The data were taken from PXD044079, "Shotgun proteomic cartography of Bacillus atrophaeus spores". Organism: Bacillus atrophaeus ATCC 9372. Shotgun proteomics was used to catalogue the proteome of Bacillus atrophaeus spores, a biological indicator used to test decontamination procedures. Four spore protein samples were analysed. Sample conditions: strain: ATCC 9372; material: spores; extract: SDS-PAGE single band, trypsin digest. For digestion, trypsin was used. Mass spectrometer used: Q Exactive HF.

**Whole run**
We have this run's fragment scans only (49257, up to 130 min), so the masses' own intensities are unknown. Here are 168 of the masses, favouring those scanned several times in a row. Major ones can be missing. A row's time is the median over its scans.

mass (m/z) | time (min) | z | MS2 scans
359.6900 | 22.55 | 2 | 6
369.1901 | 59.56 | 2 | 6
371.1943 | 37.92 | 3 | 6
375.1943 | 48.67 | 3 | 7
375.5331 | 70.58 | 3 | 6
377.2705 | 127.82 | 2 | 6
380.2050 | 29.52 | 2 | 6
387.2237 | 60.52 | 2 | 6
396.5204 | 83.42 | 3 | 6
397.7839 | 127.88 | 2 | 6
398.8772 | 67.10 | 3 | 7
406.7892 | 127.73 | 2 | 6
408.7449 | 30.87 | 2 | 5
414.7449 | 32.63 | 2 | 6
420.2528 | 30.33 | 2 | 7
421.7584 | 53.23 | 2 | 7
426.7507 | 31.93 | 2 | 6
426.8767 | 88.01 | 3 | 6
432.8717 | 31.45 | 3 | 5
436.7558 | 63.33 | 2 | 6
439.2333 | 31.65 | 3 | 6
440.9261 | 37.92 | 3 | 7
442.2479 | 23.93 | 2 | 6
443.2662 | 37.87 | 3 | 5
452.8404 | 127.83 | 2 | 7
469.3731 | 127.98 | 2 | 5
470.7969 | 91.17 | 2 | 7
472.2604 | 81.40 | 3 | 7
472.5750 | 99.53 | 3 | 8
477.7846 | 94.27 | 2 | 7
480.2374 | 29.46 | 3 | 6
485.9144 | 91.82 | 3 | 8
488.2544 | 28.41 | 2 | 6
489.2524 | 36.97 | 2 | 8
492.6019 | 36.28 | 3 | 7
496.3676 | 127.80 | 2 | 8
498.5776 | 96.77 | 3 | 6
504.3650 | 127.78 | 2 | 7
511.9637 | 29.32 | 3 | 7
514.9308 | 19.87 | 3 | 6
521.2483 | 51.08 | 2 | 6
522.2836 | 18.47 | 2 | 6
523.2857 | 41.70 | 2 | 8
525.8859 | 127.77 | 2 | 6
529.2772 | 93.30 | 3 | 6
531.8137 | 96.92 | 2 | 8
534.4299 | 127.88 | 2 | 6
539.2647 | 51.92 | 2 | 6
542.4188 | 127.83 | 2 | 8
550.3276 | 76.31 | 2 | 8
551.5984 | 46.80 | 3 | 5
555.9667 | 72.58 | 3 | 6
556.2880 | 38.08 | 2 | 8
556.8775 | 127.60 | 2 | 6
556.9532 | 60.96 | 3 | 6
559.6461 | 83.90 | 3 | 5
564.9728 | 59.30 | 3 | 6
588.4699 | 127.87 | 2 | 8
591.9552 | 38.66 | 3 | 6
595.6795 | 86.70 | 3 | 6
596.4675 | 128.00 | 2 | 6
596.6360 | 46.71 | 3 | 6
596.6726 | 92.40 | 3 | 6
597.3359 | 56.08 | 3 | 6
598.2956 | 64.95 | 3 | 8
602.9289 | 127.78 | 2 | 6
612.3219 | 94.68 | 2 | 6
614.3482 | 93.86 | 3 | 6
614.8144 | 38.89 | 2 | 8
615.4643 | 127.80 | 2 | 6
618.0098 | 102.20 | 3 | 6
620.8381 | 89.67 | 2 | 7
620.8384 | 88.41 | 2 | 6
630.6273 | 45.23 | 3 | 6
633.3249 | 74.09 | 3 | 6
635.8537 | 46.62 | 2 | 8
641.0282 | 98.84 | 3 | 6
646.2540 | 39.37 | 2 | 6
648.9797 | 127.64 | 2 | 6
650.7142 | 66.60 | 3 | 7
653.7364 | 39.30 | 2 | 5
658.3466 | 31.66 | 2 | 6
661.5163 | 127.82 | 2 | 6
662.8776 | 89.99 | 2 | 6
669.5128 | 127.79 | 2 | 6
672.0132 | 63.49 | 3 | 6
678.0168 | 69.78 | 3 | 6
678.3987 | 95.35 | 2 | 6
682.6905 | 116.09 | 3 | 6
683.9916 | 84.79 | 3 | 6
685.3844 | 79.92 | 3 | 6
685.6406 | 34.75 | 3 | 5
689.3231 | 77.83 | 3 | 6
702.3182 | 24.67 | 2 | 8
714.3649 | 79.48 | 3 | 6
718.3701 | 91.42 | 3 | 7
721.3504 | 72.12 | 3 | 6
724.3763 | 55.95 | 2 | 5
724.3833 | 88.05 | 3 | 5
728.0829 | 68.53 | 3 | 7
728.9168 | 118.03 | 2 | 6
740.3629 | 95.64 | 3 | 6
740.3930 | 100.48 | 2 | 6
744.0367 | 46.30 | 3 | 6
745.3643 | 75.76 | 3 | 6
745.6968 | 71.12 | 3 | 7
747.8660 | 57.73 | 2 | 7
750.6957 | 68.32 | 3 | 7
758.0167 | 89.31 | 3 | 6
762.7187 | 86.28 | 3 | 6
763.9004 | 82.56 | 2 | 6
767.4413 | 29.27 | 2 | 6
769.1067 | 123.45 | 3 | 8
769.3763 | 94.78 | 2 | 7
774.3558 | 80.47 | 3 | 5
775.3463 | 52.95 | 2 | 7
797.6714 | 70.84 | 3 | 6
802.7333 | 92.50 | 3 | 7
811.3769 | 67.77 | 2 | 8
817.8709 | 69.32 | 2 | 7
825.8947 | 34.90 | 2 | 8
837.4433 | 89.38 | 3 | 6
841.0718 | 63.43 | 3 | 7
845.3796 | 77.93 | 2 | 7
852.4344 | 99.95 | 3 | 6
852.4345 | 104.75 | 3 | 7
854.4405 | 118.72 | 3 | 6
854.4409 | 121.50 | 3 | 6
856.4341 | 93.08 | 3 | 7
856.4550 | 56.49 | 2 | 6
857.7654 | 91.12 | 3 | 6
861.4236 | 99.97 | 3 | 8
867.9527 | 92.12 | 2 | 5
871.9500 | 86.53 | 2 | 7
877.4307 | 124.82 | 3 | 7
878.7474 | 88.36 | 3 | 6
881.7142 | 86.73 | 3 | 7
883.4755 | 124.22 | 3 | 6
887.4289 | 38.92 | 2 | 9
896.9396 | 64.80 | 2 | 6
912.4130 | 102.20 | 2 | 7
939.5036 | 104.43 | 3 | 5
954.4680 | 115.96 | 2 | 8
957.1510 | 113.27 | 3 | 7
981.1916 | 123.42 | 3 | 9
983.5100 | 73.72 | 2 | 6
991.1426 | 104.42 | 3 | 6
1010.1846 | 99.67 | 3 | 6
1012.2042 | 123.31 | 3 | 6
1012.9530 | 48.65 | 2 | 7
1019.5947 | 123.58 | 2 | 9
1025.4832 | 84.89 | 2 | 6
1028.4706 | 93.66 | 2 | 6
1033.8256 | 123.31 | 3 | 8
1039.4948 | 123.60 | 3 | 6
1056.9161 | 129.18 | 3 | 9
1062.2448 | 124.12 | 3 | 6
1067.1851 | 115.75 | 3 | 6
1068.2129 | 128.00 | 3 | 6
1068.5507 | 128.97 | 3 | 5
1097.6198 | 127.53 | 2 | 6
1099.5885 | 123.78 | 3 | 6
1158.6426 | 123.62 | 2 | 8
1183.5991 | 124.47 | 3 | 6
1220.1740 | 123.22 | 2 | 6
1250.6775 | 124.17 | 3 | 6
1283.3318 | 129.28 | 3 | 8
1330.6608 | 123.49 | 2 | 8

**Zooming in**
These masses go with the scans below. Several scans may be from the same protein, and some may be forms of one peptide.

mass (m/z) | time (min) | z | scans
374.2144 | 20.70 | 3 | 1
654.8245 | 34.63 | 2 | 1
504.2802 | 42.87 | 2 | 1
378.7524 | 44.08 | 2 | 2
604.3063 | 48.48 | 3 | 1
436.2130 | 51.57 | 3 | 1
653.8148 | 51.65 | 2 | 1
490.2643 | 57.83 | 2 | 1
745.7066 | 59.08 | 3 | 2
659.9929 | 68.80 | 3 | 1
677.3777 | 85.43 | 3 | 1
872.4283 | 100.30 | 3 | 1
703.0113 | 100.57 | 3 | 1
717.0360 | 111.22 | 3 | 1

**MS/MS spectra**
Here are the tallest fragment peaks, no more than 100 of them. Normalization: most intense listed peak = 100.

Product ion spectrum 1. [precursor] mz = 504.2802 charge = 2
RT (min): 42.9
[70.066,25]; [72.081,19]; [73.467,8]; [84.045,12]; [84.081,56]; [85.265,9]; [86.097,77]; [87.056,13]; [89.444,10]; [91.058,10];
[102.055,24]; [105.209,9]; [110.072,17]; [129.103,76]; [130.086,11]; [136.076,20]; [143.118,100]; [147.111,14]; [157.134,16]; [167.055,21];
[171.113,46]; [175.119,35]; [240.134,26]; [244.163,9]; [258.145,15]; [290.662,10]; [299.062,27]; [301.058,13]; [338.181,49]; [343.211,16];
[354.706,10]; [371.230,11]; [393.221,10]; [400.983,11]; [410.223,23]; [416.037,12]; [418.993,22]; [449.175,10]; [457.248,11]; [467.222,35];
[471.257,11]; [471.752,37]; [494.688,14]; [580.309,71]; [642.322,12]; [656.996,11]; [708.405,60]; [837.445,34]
Ion assignments: 175.119 is y1; 338.181 is y2; 467.222 is y3; 580.309 is y4; 290.662 is y4 2+; 708.405 is y5; 354.706 is y5 2+; 837.445 is y6; 171.113 is b2; 410.223 is y6-H2O 2+; 143.118 is a2; 240.134 is internal-EK-H2O; 258.145 is internal-EK; 371.230 is internal-LEK; 84.045 is immonium E-H2O; 84.081 is immonium K-NH3; 86.097 is immonium L/I; 102.055 is immonium E; 136.076 is immonium Y
Best match: GLEKLEYR
Chance of being right: 99%
Source protein: Glutamine--fructose-6-phosphate aminotransferase [isomerizing] (glmS, A0ABM5M438)

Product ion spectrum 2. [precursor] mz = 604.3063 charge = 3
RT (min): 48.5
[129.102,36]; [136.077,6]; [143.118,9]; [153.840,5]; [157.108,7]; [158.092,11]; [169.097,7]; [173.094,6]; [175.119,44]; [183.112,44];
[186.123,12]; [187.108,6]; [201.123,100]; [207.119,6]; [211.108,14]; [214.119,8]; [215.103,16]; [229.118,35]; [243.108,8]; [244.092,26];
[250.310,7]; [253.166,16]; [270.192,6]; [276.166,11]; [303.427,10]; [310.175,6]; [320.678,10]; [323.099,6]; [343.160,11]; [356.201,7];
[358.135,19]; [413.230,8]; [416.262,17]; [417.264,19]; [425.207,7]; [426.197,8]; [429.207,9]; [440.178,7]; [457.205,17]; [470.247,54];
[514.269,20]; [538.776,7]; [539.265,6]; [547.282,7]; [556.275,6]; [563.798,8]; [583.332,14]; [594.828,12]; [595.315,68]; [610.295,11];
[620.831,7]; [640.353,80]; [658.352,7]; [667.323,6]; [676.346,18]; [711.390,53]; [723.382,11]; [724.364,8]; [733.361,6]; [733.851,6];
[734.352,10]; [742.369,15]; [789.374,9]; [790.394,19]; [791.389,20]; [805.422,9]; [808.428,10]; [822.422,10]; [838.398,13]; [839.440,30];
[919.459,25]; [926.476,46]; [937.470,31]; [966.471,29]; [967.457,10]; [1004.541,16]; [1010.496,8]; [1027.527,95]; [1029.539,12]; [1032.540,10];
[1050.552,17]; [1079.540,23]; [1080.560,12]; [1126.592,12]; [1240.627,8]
Ion assignments: 175.119 is y1; 276.166 is y2; 413.230 is y3; 207.119 is y3 2+; 470.247 is y4; 583.332 is y5; 640.353 is y6; 320.678 is y6 2+; 711.390 is y7; 356.201 is y7 2+; 839.440 is y8; 926.476 is y9; 1027.527 is y10; 514.269 is y10 2+; 1126.592 is y11; 563.798 is y11 2+; 1240.627 is y12; 620.831 is y12 2+; 742.369 is y14 2+; 229.118 is b2; 157.108 is y1-H2O; 158.092 is y1-NH3; 822.422 is y8-NH3; 1010.496 is y10-NH3; 676.346 is y13-NH3 2+; 733.361 is y14-H2O 2+; 733.851 is y14-NH3 2+; 211.108 is b2-H2O; 310.175 is b3-H2O; 425.207 is b4-H2O; 201.123 is a2; 186.123 is internal-NV-CO; 187.108 is internal-VD-CO; 214.119 is internal-NV; 215.103 is internal-VD; 243.108 is internal-QN; 244.092 is internal-DQ; 343.160 is internal-VDQ; 358.135 is internal-DQN; 457.205 is internal-VDQN; 734.352 is y14-NH3 2+ M+1
Best match: EVVDQNVTSQAGIGHTR
Chance of being right: 99%
Source protein: Glutamine--fructose-6-phosphate aminotransferase [isomerizing] (glmS, A0ABM5M438)

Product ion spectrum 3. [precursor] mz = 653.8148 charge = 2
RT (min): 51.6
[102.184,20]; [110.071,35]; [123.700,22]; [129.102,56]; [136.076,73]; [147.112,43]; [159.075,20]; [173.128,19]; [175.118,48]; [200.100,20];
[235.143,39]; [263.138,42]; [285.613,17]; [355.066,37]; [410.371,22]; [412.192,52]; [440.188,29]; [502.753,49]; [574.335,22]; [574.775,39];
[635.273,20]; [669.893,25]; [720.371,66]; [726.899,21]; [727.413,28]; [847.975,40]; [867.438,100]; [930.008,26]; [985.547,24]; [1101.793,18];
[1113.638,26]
Ion assignments: 175.118 is y1; 720.371 is y6; 867.438 is y7; 502.753 is y8 2+; 574.775 is y10 2+; 159.075 is b2; 440.188 is b5; 412.192 is a5; 110.071 is immonium H
Best match: SASGHFETALMR
Chance of being right: 90%
Source protein: Hydrolase (BATR1942_12915, A0ABM5LZZ2)

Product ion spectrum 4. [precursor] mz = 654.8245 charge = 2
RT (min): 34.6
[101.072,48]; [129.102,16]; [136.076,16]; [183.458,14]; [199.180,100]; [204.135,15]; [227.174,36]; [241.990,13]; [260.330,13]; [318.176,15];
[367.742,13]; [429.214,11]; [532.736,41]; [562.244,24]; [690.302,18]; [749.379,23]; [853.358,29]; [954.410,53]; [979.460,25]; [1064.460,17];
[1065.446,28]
Ion assignments: 204.135 is y2; 318.176 is y3; 562.244 is y5; 690.302 is y6; 853.358 is y7; 954.410 is y8; 227.174 is b2; 129.102 is y1-H2O; 429.214 is y4-H2O; 1064.460 is y9-H2O; 1065.446 is y9-NH3; 532.736 is y9-H2O 2+; 199.180 is a2; 101.072 is immonium Q; 136.076 is immonium Y
Best match: IIQTYQDENGK
Chance of being right: 99%
Source protein: Glutamine--fructose-6-phosphate aminotransferase [isomerizing] (glmS, A0ABM5M438)

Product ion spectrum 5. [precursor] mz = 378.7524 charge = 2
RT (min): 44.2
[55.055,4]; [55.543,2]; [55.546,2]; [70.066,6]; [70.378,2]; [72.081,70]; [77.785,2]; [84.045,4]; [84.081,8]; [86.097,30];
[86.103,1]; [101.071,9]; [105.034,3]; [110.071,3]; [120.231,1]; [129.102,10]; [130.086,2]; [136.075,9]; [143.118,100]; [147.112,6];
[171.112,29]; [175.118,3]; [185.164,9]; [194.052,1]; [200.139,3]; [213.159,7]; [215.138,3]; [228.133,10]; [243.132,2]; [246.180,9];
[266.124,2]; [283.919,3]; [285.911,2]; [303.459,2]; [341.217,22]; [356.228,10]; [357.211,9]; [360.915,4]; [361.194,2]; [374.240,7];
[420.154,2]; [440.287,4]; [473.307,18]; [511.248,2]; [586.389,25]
Ion assignments: 147.112 is y1; 246.180 is y2; 374.240 is y3; 473.307 is y4; 586.389 is y5; 171.112 is b2; 129.102 is y1-H2O; 130.086 is y1-NH3; 356.228 is y3-H2O; 357.211 is y3-NH3; 143.118 is a2; 185.164 is internal-VL-CO; 200.139 is internal-VQ-CO; 213.159 is internal-VL; 228.133 is internal-VQ; 341.217 is internal-LVQ; 440.287 is internal-VLVQ; 72.081 is immonium V; 84.045 is immonium Q-NH3; 84.081 is immonium K-NH3; 86.097 is immonium L/I; 101.071 is immonium Q
Best match: AVLVQVK
Chance of being right: 99%
Source protein: Glutamine--fructose-6-phosphate aminotransferase [isomerizing] (glmS, A0ABM5M438)

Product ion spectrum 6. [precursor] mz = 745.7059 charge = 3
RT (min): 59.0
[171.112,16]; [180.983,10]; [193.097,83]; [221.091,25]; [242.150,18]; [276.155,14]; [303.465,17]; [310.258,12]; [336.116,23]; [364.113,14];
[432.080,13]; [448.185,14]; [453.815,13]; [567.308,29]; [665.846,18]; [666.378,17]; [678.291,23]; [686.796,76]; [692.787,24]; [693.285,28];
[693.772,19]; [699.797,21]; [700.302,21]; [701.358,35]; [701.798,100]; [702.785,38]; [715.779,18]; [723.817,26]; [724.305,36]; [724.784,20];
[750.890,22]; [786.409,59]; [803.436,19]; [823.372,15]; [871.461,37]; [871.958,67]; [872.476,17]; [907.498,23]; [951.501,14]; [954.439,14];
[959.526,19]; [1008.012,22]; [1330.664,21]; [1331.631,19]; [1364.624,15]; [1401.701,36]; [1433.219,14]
Ion assignments: 276.155 is y2; 567.308 is y4; 666.378 is y5; 803.436 is y6; 959.526 is y8; 1330.664 is y11; 665.846 is y11 2+; 1401.701 is y12; 701.358 is y12 2+; 750.890 is y13 2+; 786.409 is y14 2+; 871.461 is y16 2+; 1008.012 is y19 2+; 221.091 is b2; 336.116 is b3; 193.097 is a2; 242.150 is internal-AGI; 871.958 is y16 2+ M+1
Best match: GYDSAGIAVANEQGVHVYKEK
Chance of being right: 99%
Source protein: Glutamine--fructose-6-phosphate aminotransferase [isomerizing] (glmS, A0ABM5M438)

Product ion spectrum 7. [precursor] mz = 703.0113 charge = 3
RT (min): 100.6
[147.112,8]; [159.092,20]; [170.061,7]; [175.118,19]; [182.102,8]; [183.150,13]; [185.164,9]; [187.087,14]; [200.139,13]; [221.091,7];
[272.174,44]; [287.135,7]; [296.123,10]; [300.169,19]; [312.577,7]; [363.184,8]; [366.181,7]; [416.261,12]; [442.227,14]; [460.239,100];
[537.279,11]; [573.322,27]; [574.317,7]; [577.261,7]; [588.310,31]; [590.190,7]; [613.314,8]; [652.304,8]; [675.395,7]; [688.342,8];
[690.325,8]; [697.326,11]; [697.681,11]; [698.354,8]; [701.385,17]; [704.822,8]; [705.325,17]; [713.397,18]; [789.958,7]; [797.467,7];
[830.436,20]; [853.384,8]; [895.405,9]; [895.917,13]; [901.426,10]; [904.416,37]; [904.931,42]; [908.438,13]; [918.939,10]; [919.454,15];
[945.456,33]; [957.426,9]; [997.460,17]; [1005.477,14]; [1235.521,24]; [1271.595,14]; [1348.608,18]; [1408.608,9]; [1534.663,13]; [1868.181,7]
Ion assignments: 147.112 is y1; 363.184 is y3; 460.239 is y4; 573.322 is y5; 688.342 is y6; 908.438 is y8; 1271.595 is y11; 704.822 is y12 2+; 904.416 is y17 2+; 997.460 is y18 2+; 300.169 is b2; 442.227 is y4-H2O; 895.405 is y17-H2O 2+; 895.917 is y17-NH3 2+; 272.174 is a2; 697.326 is prec-NH3 3+; 221.091 is internal-GY; 287.135 is internal-GGTA; 159.092 is immonium W
Best match: IWGGTALHDTFGYDIPSEK
Chance of being right: 99%
Source protein: Mannose-6-phosphate isomerase (BATR1942_15780, A0ABM5M1M9)

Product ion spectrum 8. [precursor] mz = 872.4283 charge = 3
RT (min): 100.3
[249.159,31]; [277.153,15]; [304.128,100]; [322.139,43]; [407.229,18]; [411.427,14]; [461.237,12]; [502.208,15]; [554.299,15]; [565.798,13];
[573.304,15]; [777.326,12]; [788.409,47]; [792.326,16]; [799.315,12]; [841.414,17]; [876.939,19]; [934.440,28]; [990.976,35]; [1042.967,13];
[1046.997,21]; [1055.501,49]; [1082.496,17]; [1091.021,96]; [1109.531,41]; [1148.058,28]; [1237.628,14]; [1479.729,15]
Ion assignments: 554.299 is y4; 788.409 is y6; 1109.531 is y9; 1237.628 is y10; 1479.729 is y12; 841.414 is y14 2+; 876.939 is y15 2+; 990.976 is y17 2+; 1055.501 is y18 2+; 1091.021 is y19 2+; 322.139 is b3; 934.440 is b9; 1046.997 is y18-NH3 2+; 1082.496 is y19-NH3 2+; 304.128 is b3-H2O; 249.159 is internal-YI-CO; 277.153 is internal-YI
Best match: ASYIAELDASDIEKGTYPHYMLK
Chance of being right: 90%
Source protein: Glutamine--fructose-6-phosphate aminotransferase [isomerizing] (glmS, A0ABM5M438)

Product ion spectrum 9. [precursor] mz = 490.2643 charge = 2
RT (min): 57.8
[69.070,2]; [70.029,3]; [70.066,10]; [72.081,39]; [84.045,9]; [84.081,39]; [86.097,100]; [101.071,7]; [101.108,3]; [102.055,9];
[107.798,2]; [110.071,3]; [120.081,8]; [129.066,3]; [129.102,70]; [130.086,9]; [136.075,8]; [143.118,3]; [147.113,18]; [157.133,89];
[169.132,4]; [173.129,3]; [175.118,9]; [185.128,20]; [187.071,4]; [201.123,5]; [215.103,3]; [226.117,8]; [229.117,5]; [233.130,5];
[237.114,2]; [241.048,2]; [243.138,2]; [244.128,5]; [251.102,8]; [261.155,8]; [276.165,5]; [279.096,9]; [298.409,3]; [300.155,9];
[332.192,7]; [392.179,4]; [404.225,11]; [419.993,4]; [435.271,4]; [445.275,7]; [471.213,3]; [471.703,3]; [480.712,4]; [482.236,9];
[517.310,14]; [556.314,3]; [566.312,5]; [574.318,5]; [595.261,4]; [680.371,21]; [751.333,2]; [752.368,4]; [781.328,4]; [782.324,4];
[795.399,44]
Ion assignments: 175.118 is y1; 276.165 is y2; 404.225 is y3; 517.310 is y4; 680.371 is y5; 795.399 is y6; 185.128 is b2; 300.155 is b3; 157.133 is a2; 201.123 is internal-ID-CO; 229.117 is internal-ID; 251.102 is internal-DY-CO; 279.096 is internal-DY; 392.179 is internal-IDY; 84.045 is immonium Q-NH3; 86.097 is immonium L/I; 101.071 is immonium Q; 136.075 is immonium Y
Best match: AIDYLQTR
Chance of being right: 99%
Source protein: Hydrolase (BATR1942_12915, A0ABM5LZZ2)

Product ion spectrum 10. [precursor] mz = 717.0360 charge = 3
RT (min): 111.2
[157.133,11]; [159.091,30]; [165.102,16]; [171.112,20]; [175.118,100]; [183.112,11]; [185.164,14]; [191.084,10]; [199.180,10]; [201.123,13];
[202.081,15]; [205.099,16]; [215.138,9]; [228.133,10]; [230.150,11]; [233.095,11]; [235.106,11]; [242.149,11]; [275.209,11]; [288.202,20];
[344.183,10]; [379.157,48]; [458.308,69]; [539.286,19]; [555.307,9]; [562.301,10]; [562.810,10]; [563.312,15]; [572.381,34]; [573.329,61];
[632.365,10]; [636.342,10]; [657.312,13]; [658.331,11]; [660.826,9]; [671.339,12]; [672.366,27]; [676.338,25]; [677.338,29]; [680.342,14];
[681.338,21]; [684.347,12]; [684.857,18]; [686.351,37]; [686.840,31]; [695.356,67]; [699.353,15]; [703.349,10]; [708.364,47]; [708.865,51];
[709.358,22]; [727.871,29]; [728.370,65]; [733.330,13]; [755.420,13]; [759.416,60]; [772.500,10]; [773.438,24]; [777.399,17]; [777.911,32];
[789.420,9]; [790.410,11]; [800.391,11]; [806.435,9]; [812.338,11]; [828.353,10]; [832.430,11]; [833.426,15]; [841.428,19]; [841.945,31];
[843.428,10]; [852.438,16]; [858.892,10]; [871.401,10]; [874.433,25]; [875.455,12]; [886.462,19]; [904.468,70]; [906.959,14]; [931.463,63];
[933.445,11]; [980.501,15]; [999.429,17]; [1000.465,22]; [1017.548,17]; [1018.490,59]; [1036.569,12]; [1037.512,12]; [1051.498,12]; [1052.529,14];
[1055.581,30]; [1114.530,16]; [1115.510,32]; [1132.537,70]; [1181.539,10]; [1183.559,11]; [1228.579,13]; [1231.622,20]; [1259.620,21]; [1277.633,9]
Ion assignments: 175.118 is y1; 288.202 is y2; 458.308 is y4; 759.416 is y6; 874.433 is y7; 931.463 is y8; 1018.490 is y9; 1132.537 is y10; 230.150 is b2; 573.329 is b5; 773.438 is b7; 904.468 is b8; 1017.548 is b9; 1114.530 is y10-H2O; 1115.510 is y10-NH3; 1228.579 is y11-NH3; 555.307 is b5-H2O; 755.420 is b7-H2O; 886.462 is b8-H2O; 686.840 is b13-H2O 2+; 344.183 is internal-TEL; 159.091 is immonium W
Best match: TKTELVTMINSGDWDGLLR
Chance of being right: 99%
Source protein: Mannose-6-phosphate isomerase (BATR1942_15780, A0ABM5M1M9)

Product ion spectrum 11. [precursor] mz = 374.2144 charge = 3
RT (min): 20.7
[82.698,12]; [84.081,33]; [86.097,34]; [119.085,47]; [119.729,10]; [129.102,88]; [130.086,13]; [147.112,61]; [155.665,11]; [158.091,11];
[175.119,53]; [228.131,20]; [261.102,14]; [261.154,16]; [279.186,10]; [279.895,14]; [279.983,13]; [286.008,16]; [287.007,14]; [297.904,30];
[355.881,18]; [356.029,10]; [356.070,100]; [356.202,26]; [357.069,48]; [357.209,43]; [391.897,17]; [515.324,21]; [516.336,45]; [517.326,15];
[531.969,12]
Ion assignments: none
Best match: no reliable match

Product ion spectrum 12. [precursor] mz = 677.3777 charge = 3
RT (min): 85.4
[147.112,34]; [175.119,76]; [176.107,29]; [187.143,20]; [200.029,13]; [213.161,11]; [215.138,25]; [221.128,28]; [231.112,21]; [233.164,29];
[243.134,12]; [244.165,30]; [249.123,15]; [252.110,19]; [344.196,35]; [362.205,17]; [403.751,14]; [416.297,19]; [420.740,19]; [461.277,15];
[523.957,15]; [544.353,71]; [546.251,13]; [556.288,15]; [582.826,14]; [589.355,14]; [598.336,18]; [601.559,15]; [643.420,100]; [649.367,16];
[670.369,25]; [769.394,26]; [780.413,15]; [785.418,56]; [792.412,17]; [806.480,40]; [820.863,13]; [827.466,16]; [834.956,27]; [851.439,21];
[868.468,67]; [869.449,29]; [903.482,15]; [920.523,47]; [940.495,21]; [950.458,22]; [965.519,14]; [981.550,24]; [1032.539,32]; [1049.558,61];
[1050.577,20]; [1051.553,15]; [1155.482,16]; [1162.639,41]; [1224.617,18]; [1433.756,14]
Ion assignments: 175.119 is y1; 416.297 is y3; 544.353 is y4; 643.420 is y5; 806.480 is y6; 403.751 is y6 2+; 920.523 is y7; 1049.558 is y8; 1162.639 is y9; 785.418 is y13 2+; 834.956 is y14 2+; 249.123 is b2; 362.205 is b3; 461.277 is b4; 598.336 is b5; 769.394 is b7; 868.468 is b8; 981.550 is b9; 1224.617 is b11; 903.482 is y7-NH3; 1032.539 is y8-NH3; 231.112 is b2-H2O; 344.196 is b3-H2O; 851.439 is b8-NH3; 221.128 is a2; 187.143 is internal-TL-CO; 215.138 is internal-TL; 243.134 is internal-IE; 252.110 is internal-HN
Best match: FTLVHNGVIENYVQLKR
Chance of being right: 99%
Source protein: Glutamine--fructose-6-phosphate aminotransferase [isomerizing] (glmS, A0ABM5M438)

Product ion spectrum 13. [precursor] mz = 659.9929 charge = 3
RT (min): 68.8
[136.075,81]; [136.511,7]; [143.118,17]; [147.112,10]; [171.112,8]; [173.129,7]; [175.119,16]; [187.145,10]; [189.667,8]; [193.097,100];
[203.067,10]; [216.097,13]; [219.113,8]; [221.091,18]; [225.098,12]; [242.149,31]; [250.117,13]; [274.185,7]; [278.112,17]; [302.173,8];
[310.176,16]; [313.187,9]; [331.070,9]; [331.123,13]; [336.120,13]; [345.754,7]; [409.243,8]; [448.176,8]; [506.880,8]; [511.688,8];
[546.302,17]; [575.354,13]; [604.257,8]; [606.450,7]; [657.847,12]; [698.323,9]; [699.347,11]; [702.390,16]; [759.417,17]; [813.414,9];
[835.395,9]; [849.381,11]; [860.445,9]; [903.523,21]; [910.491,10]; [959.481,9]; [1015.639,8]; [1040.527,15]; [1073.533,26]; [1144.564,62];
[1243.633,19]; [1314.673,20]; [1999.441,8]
Relative to scan 6, the neutral mass is about 257.14 Da lighter. Shared peaks include scan 6's b2 and b3. Shifted by that mass: scan 6's y4 to 310.176 (y2 here), y5 to 409.243 (y3 here), y6 to 546.302 (y4 here), y8 to 702.390 (y6 here), y11 to 1073.533 (y9 here).
Ion assignments: 147.112 is y1; 310.176 is y2; 409.243 is y3; 546.302 is y4; 702.390 is y6; 959.481 is y8; 1073.533 is y9; 1144.564 is y10; 1243.633 is y11; 1314.673 is y12; 657.847 is y12 2+; 221.091 is b2; 336.120 is b3; 813.414 is y7-NH3; 193.097 is a2; 143.118 is internal-GI-CO; 171.112 is internal-GI; 203.067 is internal-DS; 216.097 is internal-SAG; 242.149 is internal-AGI; 313.187 is internal-AGIA; 331.123 is internal-DSAG; 136.075 is immonium Y
Best match: GYDSAGIAVANEQGVHVYK
Chance of being right: 99%
Source protein: Glutamine--fructose-6-phosphate aminotransferase [isomerizing] (glmS, A0ABM5M438)

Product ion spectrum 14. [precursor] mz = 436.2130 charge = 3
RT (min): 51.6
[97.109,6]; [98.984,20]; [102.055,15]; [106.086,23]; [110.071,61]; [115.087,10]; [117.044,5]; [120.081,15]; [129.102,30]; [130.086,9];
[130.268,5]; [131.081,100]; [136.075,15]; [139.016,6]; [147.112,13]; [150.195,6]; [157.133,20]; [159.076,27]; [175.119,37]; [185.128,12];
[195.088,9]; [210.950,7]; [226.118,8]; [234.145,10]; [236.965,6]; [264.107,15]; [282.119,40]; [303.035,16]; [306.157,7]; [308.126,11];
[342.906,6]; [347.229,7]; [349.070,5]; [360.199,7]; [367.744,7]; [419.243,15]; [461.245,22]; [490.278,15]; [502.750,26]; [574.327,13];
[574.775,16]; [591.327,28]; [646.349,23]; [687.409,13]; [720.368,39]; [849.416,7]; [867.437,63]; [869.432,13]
Same neutral mass as scan 3, at another charge and at about the same time. Recurring here: scan 3's b2, y1, y6, y7, y8 2+ and y10 2+.
Ion assignments: 175.119 is y1; 306.157 is y2; 419.243 is y3; 490.278 is y4; 591.327 is y5; 720.368 is y6; 867.437 is y7; 502.750 is y8 2+; 574.775 is y10 2+; 159.076 is b2; 849.416 is y7-H2O; 131.081 is a2; 195.088 is internal-GH; 264.107 is internal-SGH-H2O; 282.119 is internal-SGH; 102.055 is immonium E; 110.071 is immonium H; 120.081 is immonium F
Best match: SASGHFETALMR
Chance of being right: 99%
Source protein: Hydrolase (BATR1942_12915, A0ABM5LZZ2)
Probable second peptide in the scan: AIIITGAGR (2+, m/z 436.27): 185.128 is b2; 360.199 is y4; 461.245 is y5; 574.327 is y6; 687.409 is y7

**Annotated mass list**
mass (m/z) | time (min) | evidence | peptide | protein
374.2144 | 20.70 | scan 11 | no label | -
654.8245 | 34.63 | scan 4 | IIQTYQDENGK | glmS
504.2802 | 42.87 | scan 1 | GLEKLEYR | glmS
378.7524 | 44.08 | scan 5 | AVLVQVK | glmS
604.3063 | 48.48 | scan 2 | EVVDQNVTSQAGIGHTR | glmS
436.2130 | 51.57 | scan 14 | SASGHFETALMR | Hydrolase (A0ABM5LZZ2)
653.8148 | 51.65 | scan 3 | SASGHFETALMR | Hydrolase (A0ABM5LZZ2)
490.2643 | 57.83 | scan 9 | AIDYLQTR | Hydrolase (A0ABM5LZZ2)
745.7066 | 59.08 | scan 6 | GYDSAGIAVANEQGVHVYKEK | glmS
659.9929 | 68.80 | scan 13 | GYDSAGIAVANEQGVHVYK | glmS
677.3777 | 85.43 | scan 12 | FTLVHNGVIENYVQLKR | glmS
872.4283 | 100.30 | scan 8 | ASYIAELDASDIEKGTYPHYMLK | glmS
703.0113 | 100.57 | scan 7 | IWGGTALHDTFGYDIPSEK | Mannose-6-phosphate isomerase (A0ABM5M1M9)
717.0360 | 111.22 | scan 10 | TKTELVTMINSGDWDGLLR | Mannose-6-phosphate isomerase (A0ABM5M1M9)

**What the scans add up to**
- Scans 1, 2, 4, 5, 6, 8, 12 and 13: 8 peptides of Glutamine--fructose-6-phosphate aminotransferase [isomerizing] (glmS, A0ABM5M438). These scans cover residues 20-48, 56-72, 94-110, 232-254, 266-276 and 355-361 of its 600 residues.
- Scans 3, 9 and 14: 2 peptides of Hydrolase (BATR1942_12915, A0ABM5LZZ2). These scans cover residues 148-155 and 277-288 of its 299 residues.
- Scans 7 and 10: 2 peptides of Mannose-6-phosphate isomerase (BATR1942_15780, A0ABM5M1M9). These scans cover residues 16-34 and 137-155 of its 316 residues.